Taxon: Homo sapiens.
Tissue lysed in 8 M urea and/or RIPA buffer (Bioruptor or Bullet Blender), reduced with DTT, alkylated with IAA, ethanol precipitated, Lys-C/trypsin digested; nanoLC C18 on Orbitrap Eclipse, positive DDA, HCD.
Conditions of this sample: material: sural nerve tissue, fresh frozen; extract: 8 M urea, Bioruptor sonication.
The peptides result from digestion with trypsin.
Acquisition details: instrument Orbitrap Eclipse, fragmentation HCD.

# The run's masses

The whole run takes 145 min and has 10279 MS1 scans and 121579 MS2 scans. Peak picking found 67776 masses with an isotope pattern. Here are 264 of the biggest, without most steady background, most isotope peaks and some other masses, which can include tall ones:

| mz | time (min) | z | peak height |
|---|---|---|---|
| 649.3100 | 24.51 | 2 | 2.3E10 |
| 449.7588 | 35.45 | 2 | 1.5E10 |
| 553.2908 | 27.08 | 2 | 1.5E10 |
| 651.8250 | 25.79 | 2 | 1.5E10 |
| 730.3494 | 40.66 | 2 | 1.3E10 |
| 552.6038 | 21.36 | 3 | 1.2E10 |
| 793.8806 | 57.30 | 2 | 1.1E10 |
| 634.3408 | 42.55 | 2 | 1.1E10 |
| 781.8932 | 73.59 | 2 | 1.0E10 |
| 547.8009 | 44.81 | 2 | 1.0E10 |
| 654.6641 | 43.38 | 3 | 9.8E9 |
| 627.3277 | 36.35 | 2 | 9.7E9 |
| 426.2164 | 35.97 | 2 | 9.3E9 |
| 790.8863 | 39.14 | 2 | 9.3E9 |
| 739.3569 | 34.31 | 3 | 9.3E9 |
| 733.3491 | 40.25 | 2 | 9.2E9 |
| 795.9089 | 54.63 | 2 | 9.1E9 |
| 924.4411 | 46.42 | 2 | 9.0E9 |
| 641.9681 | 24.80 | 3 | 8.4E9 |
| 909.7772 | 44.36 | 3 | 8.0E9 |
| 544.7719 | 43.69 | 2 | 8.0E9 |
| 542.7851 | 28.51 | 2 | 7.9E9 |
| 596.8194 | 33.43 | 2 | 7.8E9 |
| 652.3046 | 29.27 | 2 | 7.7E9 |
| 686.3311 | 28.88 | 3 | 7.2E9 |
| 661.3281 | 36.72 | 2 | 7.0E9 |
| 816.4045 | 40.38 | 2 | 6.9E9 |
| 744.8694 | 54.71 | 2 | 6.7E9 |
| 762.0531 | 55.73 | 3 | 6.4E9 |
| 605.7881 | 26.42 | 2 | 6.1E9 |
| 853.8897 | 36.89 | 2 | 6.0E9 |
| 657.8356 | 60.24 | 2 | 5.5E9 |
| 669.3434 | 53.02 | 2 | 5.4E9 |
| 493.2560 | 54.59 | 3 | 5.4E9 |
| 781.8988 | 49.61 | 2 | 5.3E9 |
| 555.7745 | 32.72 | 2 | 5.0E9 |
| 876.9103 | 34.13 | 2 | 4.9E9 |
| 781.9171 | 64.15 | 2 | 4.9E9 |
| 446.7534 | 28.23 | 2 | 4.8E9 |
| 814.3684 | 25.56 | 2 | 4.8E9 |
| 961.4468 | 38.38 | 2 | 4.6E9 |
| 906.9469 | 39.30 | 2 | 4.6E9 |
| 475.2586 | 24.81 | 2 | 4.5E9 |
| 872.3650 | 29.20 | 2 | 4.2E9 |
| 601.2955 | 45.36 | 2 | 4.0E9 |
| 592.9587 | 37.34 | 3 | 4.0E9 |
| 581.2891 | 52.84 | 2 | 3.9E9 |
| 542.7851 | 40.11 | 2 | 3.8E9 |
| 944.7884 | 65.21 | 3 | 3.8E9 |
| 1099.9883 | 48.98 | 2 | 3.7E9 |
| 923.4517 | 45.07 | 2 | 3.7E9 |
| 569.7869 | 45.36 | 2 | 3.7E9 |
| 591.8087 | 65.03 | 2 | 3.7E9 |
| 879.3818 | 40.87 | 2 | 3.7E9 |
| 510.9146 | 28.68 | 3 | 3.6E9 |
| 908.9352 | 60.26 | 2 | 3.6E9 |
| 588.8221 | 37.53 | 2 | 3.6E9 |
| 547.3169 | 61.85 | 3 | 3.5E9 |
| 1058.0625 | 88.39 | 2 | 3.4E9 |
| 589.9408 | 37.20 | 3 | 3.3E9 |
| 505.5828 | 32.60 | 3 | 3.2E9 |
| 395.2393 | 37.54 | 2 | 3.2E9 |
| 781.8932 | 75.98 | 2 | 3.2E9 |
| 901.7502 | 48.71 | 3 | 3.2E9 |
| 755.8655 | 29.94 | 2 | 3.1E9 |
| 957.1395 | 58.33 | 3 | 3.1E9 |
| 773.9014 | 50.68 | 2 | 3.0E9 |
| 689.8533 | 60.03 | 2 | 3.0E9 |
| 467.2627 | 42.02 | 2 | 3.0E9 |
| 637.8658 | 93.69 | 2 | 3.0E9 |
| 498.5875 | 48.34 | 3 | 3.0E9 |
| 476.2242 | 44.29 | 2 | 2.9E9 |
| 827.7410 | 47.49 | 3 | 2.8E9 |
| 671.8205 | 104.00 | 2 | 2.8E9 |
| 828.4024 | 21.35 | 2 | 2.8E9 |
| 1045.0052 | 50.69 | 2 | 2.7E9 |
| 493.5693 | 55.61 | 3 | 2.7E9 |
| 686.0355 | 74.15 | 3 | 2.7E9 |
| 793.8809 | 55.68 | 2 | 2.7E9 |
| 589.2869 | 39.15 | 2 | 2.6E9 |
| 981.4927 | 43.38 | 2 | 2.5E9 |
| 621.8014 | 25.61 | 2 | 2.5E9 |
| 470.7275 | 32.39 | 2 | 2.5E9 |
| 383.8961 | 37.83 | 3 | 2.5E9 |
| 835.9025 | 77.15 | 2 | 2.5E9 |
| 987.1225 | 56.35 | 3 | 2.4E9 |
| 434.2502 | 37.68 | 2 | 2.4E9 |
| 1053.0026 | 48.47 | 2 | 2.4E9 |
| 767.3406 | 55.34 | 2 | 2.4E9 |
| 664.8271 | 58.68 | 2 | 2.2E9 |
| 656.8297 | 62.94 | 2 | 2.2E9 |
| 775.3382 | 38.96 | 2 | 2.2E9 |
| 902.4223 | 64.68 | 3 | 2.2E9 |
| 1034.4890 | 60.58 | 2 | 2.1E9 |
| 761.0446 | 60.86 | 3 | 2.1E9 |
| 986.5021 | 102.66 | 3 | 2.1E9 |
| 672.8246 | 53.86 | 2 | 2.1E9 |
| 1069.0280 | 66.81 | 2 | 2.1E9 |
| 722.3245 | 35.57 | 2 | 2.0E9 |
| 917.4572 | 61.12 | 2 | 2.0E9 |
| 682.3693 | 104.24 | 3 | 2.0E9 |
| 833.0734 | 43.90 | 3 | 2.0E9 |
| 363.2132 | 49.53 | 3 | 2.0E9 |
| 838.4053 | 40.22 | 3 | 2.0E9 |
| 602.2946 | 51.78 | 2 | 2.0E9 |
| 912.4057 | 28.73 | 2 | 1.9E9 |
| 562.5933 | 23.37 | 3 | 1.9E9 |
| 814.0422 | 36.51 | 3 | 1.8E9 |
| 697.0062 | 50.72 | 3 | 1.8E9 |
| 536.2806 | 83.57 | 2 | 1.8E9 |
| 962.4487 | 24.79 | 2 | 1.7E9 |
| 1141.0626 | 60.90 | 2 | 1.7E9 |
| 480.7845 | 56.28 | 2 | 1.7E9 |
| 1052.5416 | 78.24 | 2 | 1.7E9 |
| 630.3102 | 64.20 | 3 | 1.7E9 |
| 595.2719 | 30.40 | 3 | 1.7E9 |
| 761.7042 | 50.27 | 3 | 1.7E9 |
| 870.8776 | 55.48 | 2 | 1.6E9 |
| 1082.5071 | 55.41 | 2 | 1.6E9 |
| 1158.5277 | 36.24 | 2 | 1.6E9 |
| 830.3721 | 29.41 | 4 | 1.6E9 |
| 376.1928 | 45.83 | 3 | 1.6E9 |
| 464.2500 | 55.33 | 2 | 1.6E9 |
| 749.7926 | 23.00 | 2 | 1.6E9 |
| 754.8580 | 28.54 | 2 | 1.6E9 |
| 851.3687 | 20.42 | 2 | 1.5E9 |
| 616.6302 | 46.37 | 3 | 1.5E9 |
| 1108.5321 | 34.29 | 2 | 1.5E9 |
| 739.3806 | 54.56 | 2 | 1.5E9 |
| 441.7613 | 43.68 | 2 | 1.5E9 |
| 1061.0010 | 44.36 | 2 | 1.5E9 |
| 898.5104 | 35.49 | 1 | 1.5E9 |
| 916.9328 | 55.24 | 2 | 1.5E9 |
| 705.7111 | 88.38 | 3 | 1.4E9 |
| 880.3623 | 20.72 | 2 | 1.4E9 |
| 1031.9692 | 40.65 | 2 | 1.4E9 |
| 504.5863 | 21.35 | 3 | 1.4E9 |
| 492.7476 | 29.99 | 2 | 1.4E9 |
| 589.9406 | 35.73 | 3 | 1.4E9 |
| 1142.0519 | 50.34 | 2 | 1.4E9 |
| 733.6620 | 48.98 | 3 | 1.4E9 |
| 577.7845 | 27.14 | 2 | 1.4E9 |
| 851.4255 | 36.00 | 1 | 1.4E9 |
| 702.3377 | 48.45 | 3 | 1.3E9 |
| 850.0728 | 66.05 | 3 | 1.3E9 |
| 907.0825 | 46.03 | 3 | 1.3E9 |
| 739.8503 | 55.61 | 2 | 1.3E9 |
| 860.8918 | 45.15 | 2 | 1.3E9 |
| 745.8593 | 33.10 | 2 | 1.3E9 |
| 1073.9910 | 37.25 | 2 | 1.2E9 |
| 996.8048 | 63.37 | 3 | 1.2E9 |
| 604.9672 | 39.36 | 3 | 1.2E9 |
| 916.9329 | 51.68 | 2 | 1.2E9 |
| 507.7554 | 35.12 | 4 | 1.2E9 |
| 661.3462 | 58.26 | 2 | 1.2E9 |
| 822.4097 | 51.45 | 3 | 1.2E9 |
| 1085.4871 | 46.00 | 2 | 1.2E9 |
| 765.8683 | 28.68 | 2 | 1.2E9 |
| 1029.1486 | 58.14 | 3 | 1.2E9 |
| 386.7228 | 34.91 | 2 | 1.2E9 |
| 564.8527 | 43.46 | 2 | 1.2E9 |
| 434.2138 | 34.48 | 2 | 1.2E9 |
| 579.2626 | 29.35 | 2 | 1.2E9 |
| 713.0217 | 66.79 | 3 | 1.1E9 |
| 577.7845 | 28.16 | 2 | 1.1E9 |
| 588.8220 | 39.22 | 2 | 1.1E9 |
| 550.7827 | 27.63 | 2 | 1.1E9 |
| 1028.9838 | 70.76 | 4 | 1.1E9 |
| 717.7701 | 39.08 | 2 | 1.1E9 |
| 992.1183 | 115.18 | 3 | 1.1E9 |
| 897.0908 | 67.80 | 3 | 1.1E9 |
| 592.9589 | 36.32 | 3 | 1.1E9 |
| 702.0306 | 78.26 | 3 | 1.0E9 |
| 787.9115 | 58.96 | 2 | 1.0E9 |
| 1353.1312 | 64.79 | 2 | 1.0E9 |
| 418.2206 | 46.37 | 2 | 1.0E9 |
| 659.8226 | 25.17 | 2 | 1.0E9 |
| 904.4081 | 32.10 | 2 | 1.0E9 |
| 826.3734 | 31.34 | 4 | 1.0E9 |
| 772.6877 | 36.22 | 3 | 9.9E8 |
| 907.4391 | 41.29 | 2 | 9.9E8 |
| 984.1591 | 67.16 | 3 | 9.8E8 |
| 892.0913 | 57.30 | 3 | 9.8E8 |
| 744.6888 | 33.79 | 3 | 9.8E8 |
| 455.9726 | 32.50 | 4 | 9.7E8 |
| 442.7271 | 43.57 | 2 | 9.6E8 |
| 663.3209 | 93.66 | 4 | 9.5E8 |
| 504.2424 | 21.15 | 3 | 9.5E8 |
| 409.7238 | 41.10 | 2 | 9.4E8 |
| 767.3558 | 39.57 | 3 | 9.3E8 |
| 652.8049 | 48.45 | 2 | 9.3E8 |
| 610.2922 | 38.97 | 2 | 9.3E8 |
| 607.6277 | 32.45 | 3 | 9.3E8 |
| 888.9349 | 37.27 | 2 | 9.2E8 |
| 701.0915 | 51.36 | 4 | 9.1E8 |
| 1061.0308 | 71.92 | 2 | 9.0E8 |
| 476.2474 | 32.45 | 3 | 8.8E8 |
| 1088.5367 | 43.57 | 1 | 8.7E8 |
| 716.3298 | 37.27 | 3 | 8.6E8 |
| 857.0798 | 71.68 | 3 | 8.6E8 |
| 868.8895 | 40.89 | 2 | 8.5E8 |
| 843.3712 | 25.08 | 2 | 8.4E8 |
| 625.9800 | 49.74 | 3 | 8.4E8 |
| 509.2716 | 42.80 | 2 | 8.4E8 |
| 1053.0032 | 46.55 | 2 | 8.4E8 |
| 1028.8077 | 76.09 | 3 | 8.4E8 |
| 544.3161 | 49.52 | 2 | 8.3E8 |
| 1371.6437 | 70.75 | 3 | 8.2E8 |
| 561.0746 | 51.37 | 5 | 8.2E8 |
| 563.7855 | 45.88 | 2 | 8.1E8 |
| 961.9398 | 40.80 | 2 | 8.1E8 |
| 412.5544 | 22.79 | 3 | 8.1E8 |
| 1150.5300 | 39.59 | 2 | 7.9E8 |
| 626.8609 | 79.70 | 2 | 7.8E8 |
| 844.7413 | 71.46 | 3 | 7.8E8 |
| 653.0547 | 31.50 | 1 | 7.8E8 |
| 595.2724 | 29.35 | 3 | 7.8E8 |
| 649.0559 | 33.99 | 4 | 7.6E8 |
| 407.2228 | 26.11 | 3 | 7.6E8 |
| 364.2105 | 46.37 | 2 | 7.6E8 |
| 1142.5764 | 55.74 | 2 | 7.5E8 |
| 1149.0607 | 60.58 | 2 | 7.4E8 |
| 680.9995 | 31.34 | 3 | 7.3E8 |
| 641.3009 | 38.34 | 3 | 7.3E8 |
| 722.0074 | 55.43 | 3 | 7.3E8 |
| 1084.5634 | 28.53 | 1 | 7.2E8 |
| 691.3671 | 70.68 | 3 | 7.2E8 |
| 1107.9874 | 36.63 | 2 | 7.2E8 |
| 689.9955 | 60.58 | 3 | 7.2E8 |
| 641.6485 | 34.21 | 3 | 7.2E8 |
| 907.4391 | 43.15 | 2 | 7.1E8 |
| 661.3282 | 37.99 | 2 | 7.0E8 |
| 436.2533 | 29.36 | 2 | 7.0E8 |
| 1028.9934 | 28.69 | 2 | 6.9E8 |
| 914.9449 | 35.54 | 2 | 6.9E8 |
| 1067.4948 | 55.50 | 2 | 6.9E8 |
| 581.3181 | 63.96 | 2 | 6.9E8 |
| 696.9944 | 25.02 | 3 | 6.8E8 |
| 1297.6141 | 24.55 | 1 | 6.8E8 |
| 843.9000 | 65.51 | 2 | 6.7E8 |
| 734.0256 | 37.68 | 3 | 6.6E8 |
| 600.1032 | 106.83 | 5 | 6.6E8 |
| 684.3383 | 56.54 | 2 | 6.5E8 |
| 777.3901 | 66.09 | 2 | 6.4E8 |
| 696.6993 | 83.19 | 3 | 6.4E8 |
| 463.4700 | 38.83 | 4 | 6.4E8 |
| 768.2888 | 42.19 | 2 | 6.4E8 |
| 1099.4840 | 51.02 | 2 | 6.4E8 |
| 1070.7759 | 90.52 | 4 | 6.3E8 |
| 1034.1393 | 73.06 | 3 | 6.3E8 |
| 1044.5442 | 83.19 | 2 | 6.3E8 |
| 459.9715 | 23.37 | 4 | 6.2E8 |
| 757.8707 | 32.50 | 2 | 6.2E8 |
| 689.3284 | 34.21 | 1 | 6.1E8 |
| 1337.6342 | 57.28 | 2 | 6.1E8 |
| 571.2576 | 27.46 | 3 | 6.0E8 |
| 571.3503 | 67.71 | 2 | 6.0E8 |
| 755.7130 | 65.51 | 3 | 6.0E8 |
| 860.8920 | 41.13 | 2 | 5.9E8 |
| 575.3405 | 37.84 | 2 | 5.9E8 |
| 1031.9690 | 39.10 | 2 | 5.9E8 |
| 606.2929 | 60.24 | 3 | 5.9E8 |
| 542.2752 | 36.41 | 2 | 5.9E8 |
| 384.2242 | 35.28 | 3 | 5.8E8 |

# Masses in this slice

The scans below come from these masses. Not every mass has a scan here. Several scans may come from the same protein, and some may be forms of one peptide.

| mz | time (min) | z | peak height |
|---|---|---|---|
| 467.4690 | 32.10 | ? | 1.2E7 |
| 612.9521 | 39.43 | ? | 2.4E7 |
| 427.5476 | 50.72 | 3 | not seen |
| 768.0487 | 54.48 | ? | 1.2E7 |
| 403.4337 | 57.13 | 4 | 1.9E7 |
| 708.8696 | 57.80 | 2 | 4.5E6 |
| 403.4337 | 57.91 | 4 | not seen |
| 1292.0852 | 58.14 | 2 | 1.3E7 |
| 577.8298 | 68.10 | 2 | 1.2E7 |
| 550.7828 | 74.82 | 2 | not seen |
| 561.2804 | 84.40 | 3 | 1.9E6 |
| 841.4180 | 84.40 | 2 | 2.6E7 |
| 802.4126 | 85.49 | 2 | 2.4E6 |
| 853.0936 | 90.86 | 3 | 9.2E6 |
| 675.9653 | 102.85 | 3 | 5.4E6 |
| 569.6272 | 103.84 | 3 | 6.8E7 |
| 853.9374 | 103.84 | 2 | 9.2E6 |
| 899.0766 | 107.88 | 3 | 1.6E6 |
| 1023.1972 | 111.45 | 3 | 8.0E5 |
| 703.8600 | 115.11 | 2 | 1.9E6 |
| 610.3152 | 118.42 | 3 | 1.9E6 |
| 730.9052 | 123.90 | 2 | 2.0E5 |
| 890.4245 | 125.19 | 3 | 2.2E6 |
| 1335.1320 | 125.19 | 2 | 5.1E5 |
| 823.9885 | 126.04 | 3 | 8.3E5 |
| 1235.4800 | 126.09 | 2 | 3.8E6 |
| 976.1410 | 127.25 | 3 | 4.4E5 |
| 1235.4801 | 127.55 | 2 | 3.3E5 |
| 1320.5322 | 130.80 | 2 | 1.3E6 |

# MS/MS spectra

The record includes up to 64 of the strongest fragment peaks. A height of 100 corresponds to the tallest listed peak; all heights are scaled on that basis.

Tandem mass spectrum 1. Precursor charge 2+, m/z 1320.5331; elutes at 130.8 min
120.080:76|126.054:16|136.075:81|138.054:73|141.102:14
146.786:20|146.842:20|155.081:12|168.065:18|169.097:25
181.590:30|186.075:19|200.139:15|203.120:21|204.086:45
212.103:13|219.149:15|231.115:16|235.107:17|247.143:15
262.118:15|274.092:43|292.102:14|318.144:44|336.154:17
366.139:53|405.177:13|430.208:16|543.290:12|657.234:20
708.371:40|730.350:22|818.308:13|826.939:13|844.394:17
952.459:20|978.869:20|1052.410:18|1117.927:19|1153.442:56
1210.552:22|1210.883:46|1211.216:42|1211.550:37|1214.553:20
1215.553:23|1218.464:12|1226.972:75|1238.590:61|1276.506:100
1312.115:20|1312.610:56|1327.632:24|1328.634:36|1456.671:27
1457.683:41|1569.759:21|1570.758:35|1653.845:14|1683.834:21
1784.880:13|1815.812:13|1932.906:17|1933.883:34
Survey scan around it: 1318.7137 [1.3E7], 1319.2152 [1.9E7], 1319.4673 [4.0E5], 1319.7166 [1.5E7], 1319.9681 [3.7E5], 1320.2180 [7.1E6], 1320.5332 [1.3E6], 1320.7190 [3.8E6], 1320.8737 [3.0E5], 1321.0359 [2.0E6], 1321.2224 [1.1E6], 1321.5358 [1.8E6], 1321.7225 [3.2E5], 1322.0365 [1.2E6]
Assignments:
* 120.080 = imm. F
* 203.120 = a2
* 231.115 = b2
* 1276.506 = b12
Match: VMETLDNDGDGEC(+57.02)DFQEFMAFVA
Assignment confidence: 0.40
Source protein: Protein S100-B (S100B, P04271), if the peptide is right

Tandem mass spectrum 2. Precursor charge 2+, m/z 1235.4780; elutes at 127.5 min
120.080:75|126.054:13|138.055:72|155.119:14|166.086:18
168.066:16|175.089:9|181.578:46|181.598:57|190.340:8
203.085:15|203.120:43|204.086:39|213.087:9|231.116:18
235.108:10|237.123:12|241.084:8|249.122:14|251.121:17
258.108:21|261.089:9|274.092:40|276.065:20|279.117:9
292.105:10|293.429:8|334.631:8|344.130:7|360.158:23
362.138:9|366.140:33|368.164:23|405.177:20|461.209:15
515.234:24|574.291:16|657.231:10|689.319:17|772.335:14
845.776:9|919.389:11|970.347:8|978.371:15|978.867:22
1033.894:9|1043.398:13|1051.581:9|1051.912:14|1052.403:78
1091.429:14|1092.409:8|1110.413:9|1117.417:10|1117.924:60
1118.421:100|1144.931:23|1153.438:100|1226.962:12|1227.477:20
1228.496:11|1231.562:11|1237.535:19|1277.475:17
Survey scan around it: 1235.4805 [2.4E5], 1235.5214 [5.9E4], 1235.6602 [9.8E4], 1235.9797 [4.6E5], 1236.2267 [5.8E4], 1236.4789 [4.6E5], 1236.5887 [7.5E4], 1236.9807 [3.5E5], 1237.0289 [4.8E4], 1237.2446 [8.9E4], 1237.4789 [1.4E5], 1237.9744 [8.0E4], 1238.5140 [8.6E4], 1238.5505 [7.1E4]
Assignments:
* 120.080 = imm. F
* 166.086 = y1
* 203.120 = a2
* 231.116 = b2
* 237.123 = y2
* 344.130 = MET-H2O internal
* 360.158 = b3
* 362.138 = MET internal
* 368.164 = y3
* 405.177 = FQE internal
* 461.209 = b4
* 515.234 = y4
* 574.291 = b5
* 689.319 = b6
* 772.335 = y6
* 1226.962 = prec-NH3 2+
Match: VMETLDNDGDGEC(+57.02)DFQEFMAF
Assignment confidence: 0.99
Source protein: Protein S100-B (S100B, P04271)

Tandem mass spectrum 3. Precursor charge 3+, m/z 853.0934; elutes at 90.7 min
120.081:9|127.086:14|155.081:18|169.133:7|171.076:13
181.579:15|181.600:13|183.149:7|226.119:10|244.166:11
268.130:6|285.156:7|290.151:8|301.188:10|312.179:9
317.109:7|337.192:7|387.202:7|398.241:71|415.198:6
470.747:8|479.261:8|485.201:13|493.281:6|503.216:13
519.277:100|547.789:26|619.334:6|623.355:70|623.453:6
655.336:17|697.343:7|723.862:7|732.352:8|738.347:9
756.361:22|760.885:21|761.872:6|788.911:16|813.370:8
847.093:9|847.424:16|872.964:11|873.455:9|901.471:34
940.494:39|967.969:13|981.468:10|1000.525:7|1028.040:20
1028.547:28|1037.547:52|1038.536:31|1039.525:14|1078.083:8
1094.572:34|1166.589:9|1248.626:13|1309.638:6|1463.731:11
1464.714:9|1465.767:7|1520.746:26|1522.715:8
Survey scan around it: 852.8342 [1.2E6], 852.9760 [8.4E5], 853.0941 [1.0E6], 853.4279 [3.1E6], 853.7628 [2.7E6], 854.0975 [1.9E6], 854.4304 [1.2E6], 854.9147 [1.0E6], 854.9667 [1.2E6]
Assignments:
* 120.081 = imm. F
* 226.119 = PGA internal
* 244.166 = y2
* 470.747 = y8 2+
* 519.277 = y9 2+
* 547.789 = y10 2+
* 732.352 = b14 2+
* 847.093 = prec-H2O 3+
* 847.424 = prec-NH3 3+
* 940.494 = y8
* 1037.547 = y9
* 1094.572 = y10
* 1520.746 = b15
Match: MKMPTFSTPGAKGEGPDVHMTLPK
Assignment confidence: 0.60
Source protein: Neuroblast differentiation-associated protein AHNAK (AHNAK, Q09666), if the peptide is right

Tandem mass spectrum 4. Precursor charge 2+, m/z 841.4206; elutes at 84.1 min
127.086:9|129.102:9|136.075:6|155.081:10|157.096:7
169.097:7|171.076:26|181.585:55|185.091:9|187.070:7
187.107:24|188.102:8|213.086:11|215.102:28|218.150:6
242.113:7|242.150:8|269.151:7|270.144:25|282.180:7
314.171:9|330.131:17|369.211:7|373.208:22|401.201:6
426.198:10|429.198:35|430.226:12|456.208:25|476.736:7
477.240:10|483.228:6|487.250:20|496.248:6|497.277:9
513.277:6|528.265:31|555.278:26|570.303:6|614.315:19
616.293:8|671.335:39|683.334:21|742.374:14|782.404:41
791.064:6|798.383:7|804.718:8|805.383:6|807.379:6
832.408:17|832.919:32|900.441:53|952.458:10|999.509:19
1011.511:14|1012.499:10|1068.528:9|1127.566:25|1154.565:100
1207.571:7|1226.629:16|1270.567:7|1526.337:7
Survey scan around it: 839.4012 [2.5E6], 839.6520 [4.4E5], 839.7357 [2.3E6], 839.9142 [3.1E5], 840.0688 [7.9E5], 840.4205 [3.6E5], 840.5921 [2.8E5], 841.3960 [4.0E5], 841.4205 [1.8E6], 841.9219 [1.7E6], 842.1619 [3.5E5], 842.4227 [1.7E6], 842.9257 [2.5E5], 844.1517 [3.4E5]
Assignments:
* 129.102 = y1-H2O
* 187.107 = a2
* 215.102 = b2
* 218.150 = y2
* 314.171 = b3
* 330.131 = DVD internal
* 401.201 = a4
* 426.198 = PDVN internal
* 429.198 = b4
* 430.226 = y4
* 487.250 = y5
* 528.265 = b5
* 616.293 = y6
* 832.408 = prec-H2O 2+
* 1154.565 = y11
Match: VDVDVPDVNIEGPDAK
Assignment confidence: 0.99
Source protein: Neuroblast differentiation-associated protein AHNAK (AHNAK, Q09666)

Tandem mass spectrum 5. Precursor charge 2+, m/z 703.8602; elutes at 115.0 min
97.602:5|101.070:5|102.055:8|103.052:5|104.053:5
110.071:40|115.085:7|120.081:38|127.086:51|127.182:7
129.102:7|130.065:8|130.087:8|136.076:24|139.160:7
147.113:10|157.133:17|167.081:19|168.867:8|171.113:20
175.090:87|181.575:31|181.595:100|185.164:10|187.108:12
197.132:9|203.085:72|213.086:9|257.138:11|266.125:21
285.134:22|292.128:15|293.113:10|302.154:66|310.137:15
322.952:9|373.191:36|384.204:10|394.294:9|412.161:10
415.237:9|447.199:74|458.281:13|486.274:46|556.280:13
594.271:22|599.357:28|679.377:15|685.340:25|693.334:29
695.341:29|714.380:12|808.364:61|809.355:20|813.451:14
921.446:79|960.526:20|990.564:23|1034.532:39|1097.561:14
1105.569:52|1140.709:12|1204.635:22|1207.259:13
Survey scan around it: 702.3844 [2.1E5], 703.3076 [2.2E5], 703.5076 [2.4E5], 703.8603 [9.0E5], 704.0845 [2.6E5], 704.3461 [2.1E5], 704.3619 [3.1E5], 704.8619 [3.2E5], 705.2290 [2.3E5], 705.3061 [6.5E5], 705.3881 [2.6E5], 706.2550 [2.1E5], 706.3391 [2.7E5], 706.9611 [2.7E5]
Assignments:
* 101.070 = imm. Q
* 104.053 = imm. M
* 110.071 = imm. H
* 120.081 = imm. F
* 136.076 = imm. Y
* 171.113 = VA internal
* 175.090 = a2
* 203.085 = b2
* 257.138 = FH-CO internal
* 266.125 = HQ internal
* 285.134 = FH internal
* 292.128 = y2-H2O
* 293.113 = y2-NH3
* 302.154 = b3
* 310.137 = y2
* 373.191 = b4
* 384.204 = VFH internal
* 415.237 = MVAL internal
* 447.199 = y3
* 458.281 = a5
* 486.274 = b5
* 594.271 = y4
* 599.357 = b6
* 693.334 = y5
* 695.341 = prec-NH3 2+
* 714.380 = b7
* 808.364 = y6
* 813.451 = b8
* 921.446 = y7
* 960.526 = b9
* 1034.532 = y8
* 1105.569 = y9
* 1204.635 = y10
Match: AMVALIDVFHQY
Assignment confidence: 0.99
Source protein: Protein S100-B (S100B, P04271)

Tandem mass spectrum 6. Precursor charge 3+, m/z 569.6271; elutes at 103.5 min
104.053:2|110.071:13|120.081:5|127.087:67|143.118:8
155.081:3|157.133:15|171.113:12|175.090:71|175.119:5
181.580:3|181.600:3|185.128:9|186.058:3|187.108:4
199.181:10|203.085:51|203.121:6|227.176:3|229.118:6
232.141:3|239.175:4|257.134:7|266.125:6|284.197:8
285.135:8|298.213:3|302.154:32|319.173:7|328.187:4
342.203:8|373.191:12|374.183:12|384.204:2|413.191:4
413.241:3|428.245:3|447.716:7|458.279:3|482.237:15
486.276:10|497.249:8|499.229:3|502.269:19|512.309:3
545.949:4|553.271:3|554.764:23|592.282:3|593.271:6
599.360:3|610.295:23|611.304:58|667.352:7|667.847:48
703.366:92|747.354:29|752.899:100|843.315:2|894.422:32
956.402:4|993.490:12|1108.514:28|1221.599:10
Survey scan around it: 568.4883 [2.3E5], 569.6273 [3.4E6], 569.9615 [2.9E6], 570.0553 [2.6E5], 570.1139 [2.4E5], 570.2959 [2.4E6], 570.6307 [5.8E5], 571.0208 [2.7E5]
Against scan 5, this peptide measures about 300.15 Da heavier. The peaks in common include scan 5's b2, b3, b4, b5 and b6. Shifted by that mass: scan 5's y2 to 610.295 (y5 here), y3 to 747.354 (y6 here), y4 to 894.422 (y7 here), y5 to 993.490 (y8 here), y6 to 1108.514 (y9 here).
Assignments:
* 104.053 = imm. M
* 110.071 = imm. H
* 120.081 = imm. F
* 143.118 = VA-CO internal
* 157.133 = AL-CO internal
* 171.113 = VA internal
* 175.090 = a2
* 175.119 = y1
* 185.128 = AL internal
* 199.181 = LI-CO internal
* 203.085 = b2
* 227.176 = LI internal
* 229.118 = ID internal
* 232.141 = y2
* 266.125 = HQ internal
* 284.197 = VAL internal
* 285.135 = FH internal
* 298.213 = ALI internal
* 302.154 = b3
* 319.173 = y3
* 328.187 = IDV internal
* 342.203 = LID internal
* 373.191 = b4
* 374.183 = y6 2+
* 384.204 = VFH internal
* 413.191 = FHQ internal
* 413.241 = ALID internal
* 447.716 = y7 2+
* 458.279 = a5
* 482.237 = y4
* 486.276 = b5
* 497.249 = y8 2+
* 499.229 = DVFH internal
* 502.269 = y13 3+
* 545.949 = y14 3+
* 554.764 = y9 2+
* 592.282 = y5-H2O
* 593.271 = y5-NH3
* 599.360 = b6
* 610.295 = y5
* 611.304 = y10 2+
* 667.847 = y11 2+
* 703.366 = y12 2+
* 747.354 = y6
* 752.899 = y13 2+
* 894.422 = y7
* 993.490 = y8
* 1108.514 = y9
* 1221.599 = y10
Match: AMVALIDVFHQYSGR
Assignment confidence: 0.99
Source protein: Protein S100-B (S100B, P04271)

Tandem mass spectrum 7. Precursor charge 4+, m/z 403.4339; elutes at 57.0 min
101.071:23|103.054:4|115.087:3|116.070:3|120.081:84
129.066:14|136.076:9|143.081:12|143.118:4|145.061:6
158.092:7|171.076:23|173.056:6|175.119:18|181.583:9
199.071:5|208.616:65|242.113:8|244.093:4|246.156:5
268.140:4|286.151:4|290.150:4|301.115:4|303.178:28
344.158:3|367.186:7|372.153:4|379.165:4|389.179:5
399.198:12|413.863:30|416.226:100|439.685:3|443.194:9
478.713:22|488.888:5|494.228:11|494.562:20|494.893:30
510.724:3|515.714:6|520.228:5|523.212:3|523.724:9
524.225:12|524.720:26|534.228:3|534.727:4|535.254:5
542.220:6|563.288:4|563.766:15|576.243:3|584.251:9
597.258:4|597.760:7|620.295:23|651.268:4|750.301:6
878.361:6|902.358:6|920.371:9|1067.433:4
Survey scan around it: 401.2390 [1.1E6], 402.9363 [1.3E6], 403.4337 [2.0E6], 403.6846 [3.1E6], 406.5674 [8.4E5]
Assignments:
* 101.071 = a1
* 158.092 = y1-NH3
* 175.119 = y1
* 244.093 = b2
* 286.151 = y2-NH3
* 303.178 = y2
* 367.186 = y6 2+
* 584.251 = y10 2+
* 878.361 = b8
Match: QDLSEAM(+15.99)SMGELQR
Assignment confidence: 0.80
Next best: QDLSEAMSM(+15.99)GELQR (0.10)
Too few site-determining ions to place the modification firmly.
Source protein: ADP-ribosylation factor-like protein 10 (ARL10, Q8N8L6)

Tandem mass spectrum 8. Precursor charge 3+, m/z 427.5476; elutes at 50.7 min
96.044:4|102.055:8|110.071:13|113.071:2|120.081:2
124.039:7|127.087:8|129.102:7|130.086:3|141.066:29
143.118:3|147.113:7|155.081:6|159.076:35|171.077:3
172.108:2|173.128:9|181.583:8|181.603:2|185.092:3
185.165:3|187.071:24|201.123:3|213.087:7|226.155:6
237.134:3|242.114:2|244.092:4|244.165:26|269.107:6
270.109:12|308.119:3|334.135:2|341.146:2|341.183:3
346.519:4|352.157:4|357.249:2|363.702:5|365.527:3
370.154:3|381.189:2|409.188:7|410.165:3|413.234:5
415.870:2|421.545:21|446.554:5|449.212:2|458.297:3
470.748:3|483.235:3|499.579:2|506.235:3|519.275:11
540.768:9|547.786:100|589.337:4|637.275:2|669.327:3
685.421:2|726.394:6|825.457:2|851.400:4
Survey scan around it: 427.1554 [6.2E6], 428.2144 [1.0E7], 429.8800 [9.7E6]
Assignments:
* 102.055 = imm. E
* 110.071 = imm. H
* 127.087 = GP-CO internal
* 129.102 = y1-H2O
* 130.086 = y1-NH3
* 147.113 = y1
* 155.081 = GP internal
* 159.076 = a2
* 185.092 = PD-CO internal
* 187.071 = b2
* 213.087 = PD internal
* 226.155 = y2-H2O
* 237.134 = VH internal
* 244.092 = b3
* 244.165 = y2
* 269.107 = HM internal
* 270.109 = GPD internal
* 341.146 = b4
* 346.519 = y9 3+
* 357.249 = y3
* 363.702 = y6 2+
* 365.527 = y10 3+
* 370.154 = HMT internal
* 413.234 = y7 2+
* 421.545 = prec-H2O 3+
* 449.212 = PDVH internal
* 458.297 = y4
* 470.748 = y8 2+
* 483.235 = HMTL internal
* 519.275 = y9 2+
* 547.786 = y10 2+
* 589.337 = y5
* 726.394 = y6
* 825.457 = y7
Match: GEGPDVHMTLPK
Assignment confidence: 0.99
Source protein: Neuroblast differentiation-associated protein AHNAK (AHNAK, Q09666)

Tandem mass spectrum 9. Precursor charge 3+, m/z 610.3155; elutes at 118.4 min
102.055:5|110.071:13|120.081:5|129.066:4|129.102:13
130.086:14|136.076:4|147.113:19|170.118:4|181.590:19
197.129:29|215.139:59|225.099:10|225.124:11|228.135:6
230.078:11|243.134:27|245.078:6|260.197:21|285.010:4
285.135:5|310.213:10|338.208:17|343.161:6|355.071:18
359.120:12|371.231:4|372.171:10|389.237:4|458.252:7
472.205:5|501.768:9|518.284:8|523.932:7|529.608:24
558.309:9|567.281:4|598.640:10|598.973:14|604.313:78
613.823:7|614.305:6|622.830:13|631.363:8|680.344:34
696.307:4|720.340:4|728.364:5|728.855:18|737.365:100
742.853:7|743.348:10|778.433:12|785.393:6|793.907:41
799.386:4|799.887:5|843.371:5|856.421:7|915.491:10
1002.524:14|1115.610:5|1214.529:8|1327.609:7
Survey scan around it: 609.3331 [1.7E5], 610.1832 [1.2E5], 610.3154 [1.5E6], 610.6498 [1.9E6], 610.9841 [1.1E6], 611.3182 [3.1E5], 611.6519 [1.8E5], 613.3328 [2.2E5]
Assignments:
* 102.055 = a1
* 110.071 = imm. H
* 120.081 = imm. F
* 129.102 = y1-H2O
* 130.086 = y1-NH3
* 147.113 = y1
* 215.139 = a2
* 225.099 = SH internal
* 225.124 = b2-H2O
* 228.135 = IN internal
* 230.078 = NN(+0.98) internal
* 243.134 = b2
* 245.078 = N(+0.98)E internal
* 260.197 = y2
* 285.135 = HF internal
* 338.208 = b3-H2O
* 343.161 = INN(+0.98) internal
* 359.120 = NN(+0.98)E internal
* 371.231 = y3-H2O
* 389.237 = y3
* 458.252 = y7 2+
* 472.205 = INN(+0.98)E internal
* 501.768 = y8 2+
* 518.284 = y4
* 529.608 = y13 3+
* 558.309 = y9 2+
* 567.281 = b5-H2O
* 604.313 = prec-H2O 3+
* 613.823 = y10-H2O 2+
* 622.830 = y10 2+
* 631.363 = y5
* 680.344 = y11 2+
* 728.364 = y12-H2O 2+
* 728.855 = y12-NH3 2+
* 737.365 = y12 2+
* 778.433 = y6
* 785.393 = y13-NH3 2+
* 793.907 = y13 2+
* 915.491 = y7
* 1002.524 = y8
* 1115.610 = y9
Match: ELINN(+0.98)ELSHFLEEIK
Assignment confidence: 0.95
Source protein: Protein S100-B (S100B, P04271)

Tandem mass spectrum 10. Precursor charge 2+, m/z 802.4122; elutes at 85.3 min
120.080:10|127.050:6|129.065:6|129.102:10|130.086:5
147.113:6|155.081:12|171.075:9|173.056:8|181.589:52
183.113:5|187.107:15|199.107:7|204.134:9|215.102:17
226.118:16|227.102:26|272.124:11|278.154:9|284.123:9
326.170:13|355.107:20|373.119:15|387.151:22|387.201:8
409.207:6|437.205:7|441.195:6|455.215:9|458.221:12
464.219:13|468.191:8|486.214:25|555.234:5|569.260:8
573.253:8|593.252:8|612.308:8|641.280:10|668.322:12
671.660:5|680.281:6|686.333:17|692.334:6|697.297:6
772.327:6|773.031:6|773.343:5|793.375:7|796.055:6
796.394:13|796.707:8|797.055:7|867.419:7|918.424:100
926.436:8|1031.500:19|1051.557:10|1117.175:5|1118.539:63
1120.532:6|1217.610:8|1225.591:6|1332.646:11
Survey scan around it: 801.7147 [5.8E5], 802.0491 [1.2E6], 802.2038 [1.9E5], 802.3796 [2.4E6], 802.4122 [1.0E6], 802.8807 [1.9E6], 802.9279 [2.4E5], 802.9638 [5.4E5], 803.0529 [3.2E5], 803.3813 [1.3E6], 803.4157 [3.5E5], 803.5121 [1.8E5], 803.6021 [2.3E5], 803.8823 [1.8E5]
Assignments:
* 129.102 = y1-H2O
* 130.086 = y1-NH3
* 147.113 = y1
* 173.056 = b2
* 272.124 = b3
* 387.151 = b4
* 458.221 = a5
* 486.214 = b5
* 555.234 = b6-H2O
* 573.253 = b6
* 668.322 = b7-H2O
* 686.333 = b7
* 692.334 = y6
Match: GDVDVSLPKMEGDLK at M+1
Assignment confidence: 0.90
Source protein: Neuroblast differentiation-associated protein AHNAK (AHNAK, Q09666)

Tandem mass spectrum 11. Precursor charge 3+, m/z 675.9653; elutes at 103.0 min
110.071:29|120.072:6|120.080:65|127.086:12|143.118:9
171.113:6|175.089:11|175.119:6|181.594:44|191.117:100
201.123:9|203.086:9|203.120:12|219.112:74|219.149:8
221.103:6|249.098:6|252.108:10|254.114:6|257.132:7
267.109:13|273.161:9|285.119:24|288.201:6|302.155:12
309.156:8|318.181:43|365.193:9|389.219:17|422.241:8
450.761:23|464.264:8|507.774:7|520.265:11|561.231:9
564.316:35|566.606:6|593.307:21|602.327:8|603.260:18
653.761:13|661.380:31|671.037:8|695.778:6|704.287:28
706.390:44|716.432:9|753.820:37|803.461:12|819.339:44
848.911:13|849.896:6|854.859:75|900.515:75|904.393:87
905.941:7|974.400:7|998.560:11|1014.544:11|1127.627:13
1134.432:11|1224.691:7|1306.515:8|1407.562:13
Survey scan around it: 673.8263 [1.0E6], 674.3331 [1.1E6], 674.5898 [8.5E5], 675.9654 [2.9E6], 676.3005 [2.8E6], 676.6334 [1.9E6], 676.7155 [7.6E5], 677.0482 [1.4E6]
Assignments:
* 110.071 = imm. H
* 120.080 = imm. F
* 143.118 = VA-CO internal
* 171.113 = VA internal
* 175.089 = AM-CO internal
* 191.117 = a2
* 201.123 = VT internal
* 203.086 = AM internal
* 219.112 = b2
* 267.109 = y2-H2O
* 285.119 = y2
* 302.155 = VAM internal
* 318.181 = b3
* 389.219 = b4
* 520.265 = b5
* 561.231 = y4
* 603.260 = y15 3+
* 653.761 = y10 2+
* 704.287 = y11 2+
* 753.820 = y12 2+
* 819.339 = y13 2+
* 854.859 = y14 2+
* 904.393 = y15 2+
* 974.400 = y7
* 1134.432 = y8
* 1306.515 = y10
* 1407.562 = y11
Match: AFVAMVTTAC(+57.02)HEFFEHE
Assignment confidence: 0.99
Source protein: Protein S100-B (S100B, P04271)

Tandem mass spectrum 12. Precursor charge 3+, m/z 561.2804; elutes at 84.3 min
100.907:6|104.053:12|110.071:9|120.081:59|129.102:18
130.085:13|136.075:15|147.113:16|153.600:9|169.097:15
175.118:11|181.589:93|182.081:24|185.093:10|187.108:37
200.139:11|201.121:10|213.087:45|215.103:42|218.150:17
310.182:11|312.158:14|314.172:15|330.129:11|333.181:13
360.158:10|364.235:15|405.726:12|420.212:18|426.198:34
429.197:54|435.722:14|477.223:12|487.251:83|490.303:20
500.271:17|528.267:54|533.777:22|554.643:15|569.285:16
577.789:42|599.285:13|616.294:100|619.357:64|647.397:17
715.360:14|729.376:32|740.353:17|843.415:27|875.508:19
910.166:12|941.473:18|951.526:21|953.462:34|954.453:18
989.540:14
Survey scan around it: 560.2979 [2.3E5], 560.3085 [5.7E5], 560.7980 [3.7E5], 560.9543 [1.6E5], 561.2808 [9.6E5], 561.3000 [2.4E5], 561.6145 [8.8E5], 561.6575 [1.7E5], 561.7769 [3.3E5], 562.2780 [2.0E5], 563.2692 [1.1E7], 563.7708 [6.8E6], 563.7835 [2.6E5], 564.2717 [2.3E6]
The same neutral mass as scan 4, at another charge and at about the same time. Recurring here: that scan's b2, b3, b4, b5, y2, y5 and y6.
Assignments:
* 129.102 = y1-H2O
* 130.085 = y1-NH3
* 147.113 = y1
* 185.093 = PD-CO internal
* 187.108 = a2
* 200.139 = y2-H2O
* 201.121 = y2-NH3
* 213.087 = PD internal
* 215.103 = b2
* 218.150 = y2
* 312.158 = DVP internal
* 314.172 = b3
* 330.129 = DVD internal
* 333.181 = y3
* 426.198 = PDVN internal
* 429.197 = b4
* 487.251 = y5
* 500.271 = a5
* 528.267 = b5
* 577.789 = y11 2+
* 616.294 = y6
* 729.376 = y7
* 740.353 = b7
* 843.415 = y8
* 953.462 = b9
Match: VDVDVPDVNIEGPDAK
Assignment confidence: 0.99
Source protein: Neuroblast differentiation-associated protein AHNAK (AHNAK, Q09666)

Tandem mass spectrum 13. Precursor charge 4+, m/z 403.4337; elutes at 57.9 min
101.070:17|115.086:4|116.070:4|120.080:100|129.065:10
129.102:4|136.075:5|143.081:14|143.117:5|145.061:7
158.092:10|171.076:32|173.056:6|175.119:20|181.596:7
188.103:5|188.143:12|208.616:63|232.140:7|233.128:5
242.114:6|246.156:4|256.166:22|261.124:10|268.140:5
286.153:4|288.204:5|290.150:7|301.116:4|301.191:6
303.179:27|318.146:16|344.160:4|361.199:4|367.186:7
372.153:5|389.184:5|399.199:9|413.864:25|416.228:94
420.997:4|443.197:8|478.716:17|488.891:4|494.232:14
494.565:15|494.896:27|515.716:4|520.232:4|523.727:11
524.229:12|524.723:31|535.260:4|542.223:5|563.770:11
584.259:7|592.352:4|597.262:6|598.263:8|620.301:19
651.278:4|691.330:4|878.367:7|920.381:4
Assignments:
* 101.070 = a1
* 158.092 = y1-NH3
* 175.119 = y1
* 286.153 = y2-NH3
* 303.179 = y2
* 367.186 = y6 2+
* 584.259 = y10 2+
Match: QDLSEAM(+15.99)SMGELQR
Assignment confidence: 0.75
Next best: QDLSEAMSM(+15.99)GELQR (0.15)
Too few site-determining ions to place the modification firmly.
Source protein: ADP-ribosylation factor-like protein 10 (ARL10, Q8N8L6)

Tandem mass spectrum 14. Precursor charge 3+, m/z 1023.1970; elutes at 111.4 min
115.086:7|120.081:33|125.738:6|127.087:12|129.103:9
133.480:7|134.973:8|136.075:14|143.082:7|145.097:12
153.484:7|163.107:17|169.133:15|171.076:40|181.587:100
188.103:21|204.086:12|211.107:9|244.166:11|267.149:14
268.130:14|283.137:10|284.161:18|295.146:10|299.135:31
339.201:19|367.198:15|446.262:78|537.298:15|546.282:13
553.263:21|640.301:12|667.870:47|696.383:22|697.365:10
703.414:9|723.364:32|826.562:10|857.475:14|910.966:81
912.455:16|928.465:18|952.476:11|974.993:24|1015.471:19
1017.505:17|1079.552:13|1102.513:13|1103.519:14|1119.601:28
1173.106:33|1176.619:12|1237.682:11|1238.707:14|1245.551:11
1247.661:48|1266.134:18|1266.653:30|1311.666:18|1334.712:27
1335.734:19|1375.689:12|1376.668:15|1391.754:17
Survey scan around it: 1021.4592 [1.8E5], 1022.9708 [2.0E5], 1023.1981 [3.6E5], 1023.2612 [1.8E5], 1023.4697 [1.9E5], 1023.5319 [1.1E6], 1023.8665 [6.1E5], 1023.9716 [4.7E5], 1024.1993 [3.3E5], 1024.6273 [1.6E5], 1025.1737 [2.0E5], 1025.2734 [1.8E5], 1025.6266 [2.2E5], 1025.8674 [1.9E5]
Assignments:
* 129.103 = y1-H2O
* 268.130 = P(+15.99)GP internal
* 284.161 = b3
* 299.135 = P(+15.99)GQ internal
* 367.198 = P(+15.99)GPV internal
* 537.298 = b6
* 553.263 = P(+15.99)GPVGE internal
* 667.870 = y14 2+
* 696.383 = y15 2+
* 723.364 = b8
* 857.475 = y9
* 910.966 = y19 2+
* 974.993 = y21 2+
* 1017.505 = prec-NH3 3+
* 1079.552 = y23-NH3 2+
* 1119.601 = b12
* 1173.106 = y25 2+
* 1176.619 = b13
* 1237.682 = y13
* 1247.661 = b14
* 1266.134 = y27 2+
* 1334.712 = y14
* 1391.754 = y15
Match: GIP(+15.99)GPVGEP(+15.99)GLLGAP(+15.99)GQMGPP(+15.99)GPLGP(+15.99)SGLP(+15.99)GLK
Assignment confidence: 0.35
Source protein: Collagen alpha-3(V) chain (COL5A3, P25940), if the peptide is right

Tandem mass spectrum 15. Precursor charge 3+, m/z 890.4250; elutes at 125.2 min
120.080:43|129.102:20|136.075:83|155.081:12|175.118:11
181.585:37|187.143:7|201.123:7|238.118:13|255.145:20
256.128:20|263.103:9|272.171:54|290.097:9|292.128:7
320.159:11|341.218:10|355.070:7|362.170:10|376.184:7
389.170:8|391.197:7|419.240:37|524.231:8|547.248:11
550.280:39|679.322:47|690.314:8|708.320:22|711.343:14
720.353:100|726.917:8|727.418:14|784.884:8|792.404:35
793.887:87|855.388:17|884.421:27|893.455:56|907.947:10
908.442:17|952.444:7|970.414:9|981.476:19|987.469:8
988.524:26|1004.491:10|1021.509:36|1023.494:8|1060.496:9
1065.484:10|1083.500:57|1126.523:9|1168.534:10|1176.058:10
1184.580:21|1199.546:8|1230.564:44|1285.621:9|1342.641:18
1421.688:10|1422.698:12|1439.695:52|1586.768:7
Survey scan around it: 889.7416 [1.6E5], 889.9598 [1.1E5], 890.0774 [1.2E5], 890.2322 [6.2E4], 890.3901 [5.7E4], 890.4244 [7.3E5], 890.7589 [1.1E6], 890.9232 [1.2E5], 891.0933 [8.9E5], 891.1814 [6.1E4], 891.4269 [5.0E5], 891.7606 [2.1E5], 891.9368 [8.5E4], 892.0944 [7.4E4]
Assignments:
* 120.080 = imm. F
* 129.102 = a2
* 136.075 = imm. Y
* 155.081 = PG internal
* 175.118 = y1
* 238.118 = PGT-H2O internal
* 255.145 = y2-NH3
* 256.128 = PGT internal
* 263.103 = FD internal
* 272.171 = y2
* 290.097 = SSD internal
* 292.128 = YQ internal
* 320.159 = b3
* 362.170 = DVF internal
* 376.184 = FDI internal
* 419.240 = y3
* 547.248 = PGTYQ internal
* 550.280 = y4
* 679.322 = y5
* 690.314 = b7-H2O
* 708.320 = b7
* 711.343 = y12-H2O 2+
* 720.353 = y12 2+
* 784.884 = y13-H2O 2+
* 792.404 = y6
* 793.887 = y13 2+
* 855.388 = b8
* 884.421 = prec-H2O 3+
* 893.455 = y7
* 907.947 = y15 2+
* 908.442 = y15 2+ isotope
* 970.414 = b9
* 981.476 = y16 2+
* 1004.491 = y8-NH3
* 1021.509 = y8
* 1065.484 = b10-H2O
* 1083.500 = b10
* 1184.580 = y9
* 1230.564 = b11
* 1285.621 = y10
* 1342.641 = y11
* 1421.688 = y12-H2O
* 1422.698 = y12-H2O isotope
* 1439.695 = y12
* 1586.768 = y13
Match: GVYSSDVFDIFPGTYQTLEMFPR
Assignment confidence: 0.99
Source protein: Ceruloplasmin (CP, P00450)

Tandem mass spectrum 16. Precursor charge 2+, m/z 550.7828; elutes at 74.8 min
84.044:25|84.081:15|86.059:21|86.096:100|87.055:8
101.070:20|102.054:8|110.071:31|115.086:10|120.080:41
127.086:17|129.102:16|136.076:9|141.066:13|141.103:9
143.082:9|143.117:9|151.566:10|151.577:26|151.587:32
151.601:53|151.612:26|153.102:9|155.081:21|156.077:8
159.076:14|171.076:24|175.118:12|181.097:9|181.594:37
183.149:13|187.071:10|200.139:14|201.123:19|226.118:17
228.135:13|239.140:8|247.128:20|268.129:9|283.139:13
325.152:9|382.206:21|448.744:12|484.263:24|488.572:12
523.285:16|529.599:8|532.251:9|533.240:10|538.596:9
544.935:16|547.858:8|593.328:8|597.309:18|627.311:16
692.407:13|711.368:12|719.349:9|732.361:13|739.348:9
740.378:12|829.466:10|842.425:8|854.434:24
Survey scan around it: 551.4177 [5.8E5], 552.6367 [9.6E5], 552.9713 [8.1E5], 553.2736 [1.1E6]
Assignments:
* 84.044 = imm. Q-NH3
* 86.096 = imm. L/I
* 87.055 = imm. N
* 101.070 = imm. Q
* 127.086 = a2
* 155.081 = b2
* 247.128 = y2
* 283.139 = b3
* 382.206 = b4
* 627.311 = b7
* 719.349 = y7
* 854.434 = b9
Match: GPQVSSALNLD
Assignment confidence: 0.60
Source protein: Neuroblast differentiation-associated protein AHNAK (AHNAK, Q09666), if the peptide is right

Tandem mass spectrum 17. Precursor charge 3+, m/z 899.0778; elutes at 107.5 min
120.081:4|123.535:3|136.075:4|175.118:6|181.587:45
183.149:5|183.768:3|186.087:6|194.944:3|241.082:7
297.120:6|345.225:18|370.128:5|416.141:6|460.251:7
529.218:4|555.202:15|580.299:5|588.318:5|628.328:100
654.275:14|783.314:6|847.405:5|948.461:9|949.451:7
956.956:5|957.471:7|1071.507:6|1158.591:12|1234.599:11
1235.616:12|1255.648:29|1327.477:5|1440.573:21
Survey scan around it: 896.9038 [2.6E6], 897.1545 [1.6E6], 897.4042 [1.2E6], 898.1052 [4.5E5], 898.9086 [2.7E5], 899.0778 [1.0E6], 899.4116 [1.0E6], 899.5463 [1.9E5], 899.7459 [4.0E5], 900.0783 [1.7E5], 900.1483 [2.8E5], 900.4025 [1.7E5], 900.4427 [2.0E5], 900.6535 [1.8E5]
Assignments: no ion series assigned
Match: no confident match

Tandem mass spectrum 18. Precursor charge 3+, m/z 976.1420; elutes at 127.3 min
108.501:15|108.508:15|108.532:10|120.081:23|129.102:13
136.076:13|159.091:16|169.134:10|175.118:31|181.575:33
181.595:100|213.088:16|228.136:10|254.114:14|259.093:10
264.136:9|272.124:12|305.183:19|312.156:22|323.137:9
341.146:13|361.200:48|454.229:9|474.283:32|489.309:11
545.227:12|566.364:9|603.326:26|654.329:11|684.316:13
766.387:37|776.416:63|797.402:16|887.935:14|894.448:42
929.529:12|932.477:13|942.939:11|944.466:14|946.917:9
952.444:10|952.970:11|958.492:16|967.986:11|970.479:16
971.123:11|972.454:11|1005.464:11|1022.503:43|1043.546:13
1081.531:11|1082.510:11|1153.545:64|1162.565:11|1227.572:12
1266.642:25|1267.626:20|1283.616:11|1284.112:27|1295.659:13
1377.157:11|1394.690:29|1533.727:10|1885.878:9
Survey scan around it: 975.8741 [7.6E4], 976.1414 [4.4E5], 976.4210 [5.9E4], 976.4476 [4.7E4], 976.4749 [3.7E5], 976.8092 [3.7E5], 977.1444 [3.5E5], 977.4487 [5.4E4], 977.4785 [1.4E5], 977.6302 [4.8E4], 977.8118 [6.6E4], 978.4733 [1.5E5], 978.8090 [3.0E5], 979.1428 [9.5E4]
Assignments:
* 120.081 = imm. F
* 136.076 = imm. Y
* 159.091 = imm. W
* 175.118 = y1
* 213.088 = PD internal
* 228.136 = VQ internal
* 272.124 = VGD internal
* 312.156 = PDV internal
* 361.200 = y2
* 474.283 = y3
* 603.326 = y4
* 684.316 = b6
* 766.387 = y5
* 797.402 = b7
* 894.448 = y6
* 944.466 = b8
* 952.970 = b17 2+
* 970.479 = prec-NH3 3+
* 1005.464 = y7-NH3
* 1022.503 = y7
* 1043.546 = b9
* 1153.545 = y8
* 1162.565 = b20 2+
* 1266.642 = y9
* 1283.616 = b22 2+
* 1284.112 = b22 2+ isotope
* 1394.690 = y10
Match: DKEPDVLFVGDSMVQLMQQYEIWR
Assignment confidence: 0.99
Source protein: Platelet-activating factor acetylhydrolase IB subunit alpha2 (PAFAH1B2, P68402)

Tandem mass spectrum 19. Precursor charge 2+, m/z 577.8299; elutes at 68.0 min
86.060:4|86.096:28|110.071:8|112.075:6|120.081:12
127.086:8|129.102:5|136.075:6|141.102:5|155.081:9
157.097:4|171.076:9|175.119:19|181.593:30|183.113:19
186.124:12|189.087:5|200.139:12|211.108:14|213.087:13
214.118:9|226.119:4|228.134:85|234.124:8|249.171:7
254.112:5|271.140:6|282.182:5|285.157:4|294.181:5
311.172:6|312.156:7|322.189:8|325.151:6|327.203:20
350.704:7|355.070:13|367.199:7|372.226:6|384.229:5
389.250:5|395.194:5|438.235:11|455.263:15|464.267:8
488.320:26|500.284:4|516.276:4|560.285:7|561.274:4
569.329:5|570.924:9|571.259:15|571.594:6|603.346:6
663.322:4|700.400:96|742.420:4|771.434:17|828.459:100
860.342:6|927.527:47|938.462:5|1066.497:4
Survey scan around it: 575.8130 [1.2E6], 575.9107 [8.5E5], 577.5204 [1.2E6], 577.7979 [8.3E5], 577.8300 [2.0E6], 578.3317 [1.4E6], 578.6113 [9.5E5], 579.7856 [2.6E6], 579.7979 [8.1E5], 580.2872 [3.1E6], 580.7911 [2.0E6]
Assignments:
* 86.096 = imm. L/I
* 129.102 = VG-CO internal
* 157.097 = VG internal
* 175.119 = y1
* 186.124 = NV-CO internal
* 200.139 = a2
* 211.108 = b2-NH3
* 213.087 = PD internal
* 214.118 = NV internal
* 226.119 = GAP internal
* 228.134 = b2
* 271.140 = NVG internal
* 312.156 = PDV internal
* 327.203 = b3
* 350.704 = y6 2+
* 367.199 = b4-NH3
* 372.226 = y3-NH3
* 384.229 = b4
* 389.250 = y3
* 438.235 = b5-NH3
* 455.263 = b5
* 464.267 = y9 2+
* 488.320 = y4
* 603.346 = y5
* 700.400 = y6
* 771.434 = y7
* 828.459 = y8
* 927.527 = y9
Match: LNVGAPDVTLR
Assignment confidence: 0.99
Source protein: Neuroblast differentiation-associated protein AHNAK (AHNAK, Q09666)

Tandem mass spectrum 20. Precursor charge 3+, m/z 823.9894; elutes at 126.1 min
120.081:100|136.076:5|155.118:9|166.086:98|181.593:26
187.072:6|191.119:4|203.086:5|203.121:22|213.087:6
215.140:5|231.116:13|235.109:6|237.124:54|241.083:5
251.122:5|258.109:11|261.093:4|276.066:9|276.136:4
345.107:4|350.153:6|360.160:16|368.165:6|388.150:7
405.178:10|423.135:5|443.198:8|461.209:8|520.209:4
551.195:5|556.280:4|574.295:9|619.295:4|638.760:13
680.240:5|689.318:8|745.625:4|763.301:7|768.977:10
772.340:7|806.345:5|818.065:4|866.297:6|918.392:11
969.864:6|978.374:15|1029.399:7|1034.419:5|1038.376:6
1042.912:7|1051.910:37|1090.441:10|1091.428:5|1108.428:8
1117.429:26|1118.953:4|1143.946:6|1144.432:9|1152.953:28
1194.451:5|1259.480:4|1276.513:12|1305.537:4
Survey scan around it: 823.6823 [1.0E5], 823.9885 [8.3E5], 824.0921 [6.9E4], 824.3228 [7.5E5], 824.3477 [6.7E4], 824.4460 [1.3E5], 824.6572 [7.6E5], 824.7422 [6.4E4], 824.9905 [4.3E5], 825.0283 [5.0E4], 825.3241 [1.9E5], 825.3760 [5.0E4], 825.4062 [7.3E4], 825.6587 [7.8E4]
The same neutral mass as scan 2, in a different charge state. The peaks in common include scan 2's b3, b4, b5, b6, y1, y2, y3 and y6.
Assignments:
* 120.081 = imm. F
* 166.086 = y1
* 187.072 = GE internal
* 203.086 = MA internal
* 203.121 = a2
* 215.140 = TL internal
* 231.116 = b2
* 237.124 = y2
* 258.109 = QE internal
* 261.093 = ME internal
* 276.066 = C(+57.02)D internal
* 276.136 = FQ internal
* 345.107 = DND internal
* 350.153 = y3-H2O
* 360.160 = b3
* 368.165 = y3
* 405.178 = FQE internal
* 423.135 = C(+57.02)DF internal
* 443.198 = b4-H2O
* 461.209 = b4
* 520.209 = DFQE internal
* 551.195 = C(+57.02)DFQ internal
* 556.280 = b5-H2O
* 574.295 = b5
* 689.318 = b6
* 772.340 = y6
* 918.392 = b8
* 1034.419 = y8
* 1090.441 = b10
* 1194.451 = y9
* 1259.480 = b12-NH3
* 1276.513 = b12
Match: VMETLDNDGDGEC(+57.02)DFQEFMAF
Assignment confidence: 0.99
Source protein: Protein S100-B (S100B, P04271)

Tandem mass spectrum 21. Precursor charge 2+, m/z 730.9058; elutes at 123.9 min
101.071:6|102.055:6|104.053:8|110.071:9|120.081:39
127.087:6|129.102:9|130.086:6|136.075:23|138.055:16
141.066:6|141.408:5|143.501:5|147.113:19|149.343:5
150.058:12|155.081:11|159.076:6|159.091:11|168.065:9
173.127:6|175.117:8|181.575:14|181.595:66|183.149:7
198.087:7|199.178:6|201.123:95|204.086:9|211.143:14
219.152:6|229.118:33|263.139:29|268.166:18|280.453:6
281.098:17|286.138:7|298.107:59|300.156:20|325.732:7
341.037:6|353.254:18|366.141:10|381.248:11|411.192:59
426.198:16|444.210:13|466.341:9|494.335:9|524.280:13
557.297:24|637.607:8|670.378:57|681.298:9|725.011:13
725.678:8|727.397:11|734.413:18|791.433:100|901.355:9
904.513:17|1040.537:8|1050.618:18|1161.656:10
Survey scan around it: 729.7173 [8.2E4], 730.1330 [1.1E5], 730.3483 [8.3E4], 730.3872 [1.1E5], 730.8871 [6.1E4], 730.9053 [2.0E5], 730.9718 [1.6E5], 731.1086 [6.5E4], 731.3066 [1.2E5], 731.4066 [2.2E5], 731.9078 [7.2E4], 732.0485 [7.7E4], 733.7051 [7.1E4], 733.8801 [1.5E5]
Assignments:
* 127.087 = GP-CO internal
* 129.102 = y1-H2O
* 130.086 = y1-NH3
* 141.066 = AS-H2O internal
* 147.113 = y1
* 155.081 = GP internal
* 159.076 = AS internal
* 183.149 = PL-CO internal
* 201.123 = a2
* 211.143 = PL internal
* 229.118 = b2
* 268.166 = IGP internal
* 298.107 = y2
* 300.156 = b3
* 381.248 = LIGP internal
* 411.192 = y3
* 426.198 = b5-H2O
* 444.210 = b5
* 524.280 = y4
* 557.297 = b6
* 670.378 = b7
* 727.397 = b8
* 734.413 = y6
* 791.433 = y7
* 904.513 = y8
* 1050.618 = b11
* 1161.656 = y11
Match: DIASGLIGPLIIC(+47.98)K
Assignment confidence: 0.90
Source protein: Ceruloplasmin (CP, P00450)

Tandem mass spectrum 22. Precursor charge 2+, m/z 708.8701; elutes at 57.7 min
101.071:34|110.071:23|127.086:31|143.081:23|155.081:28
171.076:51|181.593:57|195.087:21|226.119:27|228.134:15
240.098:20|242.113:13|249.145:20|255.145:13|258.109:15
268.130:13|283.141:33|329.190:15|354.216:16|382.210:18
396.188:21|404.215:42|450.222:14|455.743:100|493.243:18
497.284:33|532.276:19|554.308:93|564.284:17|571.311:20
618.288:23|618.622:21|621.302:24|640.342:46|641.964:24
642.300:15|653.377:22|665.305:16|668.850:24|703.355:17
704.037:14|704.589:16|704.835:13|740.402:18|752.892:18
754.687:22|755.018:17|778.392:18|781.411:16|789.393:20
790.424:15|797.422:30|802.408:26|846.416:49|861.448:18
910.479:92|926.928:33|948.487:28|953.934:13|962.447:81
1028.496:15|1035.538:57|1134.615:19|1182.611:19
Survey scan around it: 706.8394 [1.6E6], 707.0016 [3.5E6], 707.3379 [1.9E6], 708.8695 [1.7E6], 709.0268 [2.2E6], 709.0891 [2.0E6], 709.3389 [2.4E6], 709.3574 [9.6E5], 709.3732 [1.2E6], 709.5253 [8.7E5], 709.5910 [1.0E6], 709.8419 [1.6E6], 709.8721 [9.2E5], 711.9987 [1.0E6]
Assignments:
* 101.071 = imm. Q
* 127.086 = a2
* 155.081 = b2
* 255.145 = a3
* 283.141 = b3
* 354.216 = a4
* 382.210 = b4
* 450.222 = y4
* 740.402 = b8
* 790.424 = y7
* 948.487 = y9
* 1035.538 = y10
* 1134.615 = y11
Match: GPQVSSALNLDTSK
Assignment confidence: 0.99
Source protein: Neuroblast differentiation-associated protein AHNAK (AHNAK, Q09666)

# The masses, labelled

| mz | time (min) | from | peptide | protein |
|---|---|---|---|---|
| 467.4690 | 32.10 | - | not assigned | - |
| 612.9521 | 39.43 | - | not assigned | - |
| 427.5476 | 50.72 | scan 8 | GEGPDVHMTLPK | AHNAK |
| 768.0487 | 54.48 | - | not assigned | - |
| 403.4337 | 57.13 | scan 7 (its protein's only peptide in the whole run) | QDLSEAM(+15.99)SMGELQR (site uncertain) | ARL10 (rests on one peptide) |
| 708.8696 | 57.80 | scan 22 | GPQVSSALNLDTSK | AHNAK |
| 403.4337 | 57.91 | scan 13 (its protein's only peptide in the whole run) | QDLSEAM(+15.99)SMGELQR (site uncertain) | ARL10 (rests on one peptide) |
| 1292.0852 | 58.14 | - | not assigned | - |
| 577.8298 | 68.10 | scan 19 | LNVGAPDVTLR | AHNAK |
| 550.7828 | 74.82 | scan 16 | GPQVSSALNLD (uncertain) | AHNAK, if the peptide is right |
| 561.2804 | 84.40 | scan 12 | VDVDVPDVNIEGPDAK | AHNAK |
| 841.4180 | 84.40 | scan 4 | VDVDVPDVNIEGPDAK | AHNAK |
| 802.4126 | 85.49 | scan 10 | GDVDVSLPKMEGDLK at M+1 | AHNAK |
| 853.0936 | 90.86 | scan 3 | MKMPTFSTPGAKGEGPDVHMTLPK (uncertain) | AHNAK, if the peptide is right |
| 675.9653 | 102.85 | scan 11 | AFVAMVTTAC(+57.02)HEFFEHE | S100B |
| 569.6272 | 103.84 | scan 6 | AMVALIDVFHQYSGR | S100B |
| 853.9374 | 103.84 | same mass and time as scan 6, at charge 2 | AMVALIDVFHQYSGR | S100B |
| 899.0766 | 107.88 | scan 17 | not assigned | - |
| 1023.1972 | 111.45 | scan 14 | GIP(+15.99)GPVGEP(+15.99)GLLGAP(+15.99)GQMGPP(+15.99)GPLGP(+15.99)SGLP(+15.99)GLK (only a guess) | COL5A3, if the peptide is right |
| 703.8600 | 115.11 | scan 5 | AMVALIDVFHQY | S100B |
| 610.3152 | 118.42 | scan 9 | ELINN(+0.98)ELSHFLEEIK | S100B |
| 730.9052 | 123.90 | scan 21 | DIASGLIGPLIIC(+47.98)K | CP |
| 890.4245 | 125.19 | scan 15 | GVYSSDVFDIFPGTYQTLEMFPR | CP |
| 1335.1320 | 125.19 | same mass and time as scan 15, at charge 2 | GVYSSDVFDIFPGTYQTLEMFPR | CP |
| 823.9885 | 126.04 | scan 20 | VMETLDNDGDGEC(+57.02)DFQEFMAF | S100B |
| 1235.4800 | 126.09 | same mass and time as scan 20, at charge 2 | VMETLDNDGDGEC(+57.02)DFQEFMAF | S100B |
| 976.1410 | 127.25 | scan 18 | DKEPDVLFVGDSMVQLMQQYEIWR | PAFAH1B2 |
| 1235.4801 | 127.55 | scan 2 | VMETLDNDGDGEC(+57.02)DFQEFMAF | S100B |
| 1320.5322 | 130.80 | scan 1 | VMETLDNDGDGEC(+57.02)DFQEFMAFVA (only a guess) | S100B, if the peptide is right |

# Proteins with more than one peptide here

- Scans 2, 5, 6, 9, 11 and 20: 5 peptides of Protein S100-B (S100B, P04271). These scans cover residues 7-21, 35-49 and 57-92 of its 92 residues. Scan 1 may belong here too.
- Scans 4, 8, 10, 12, 19 and 22: 5 peptides of Neuroblast differentiation-associated protein AHNAK (AHNAK, Q09666). These scans cover residues 643-654, 3186-3201, 3761-3775, 5356-5366 and 5599-5612 of its 5890 residues. Scans 3 and 16 may belong here too.
- Scans 15 and 21: 2 peptides of Ceruloplasmin (CP, P00450). These scans cover residues 188-201 and 1009-1031 of its 1065 residues.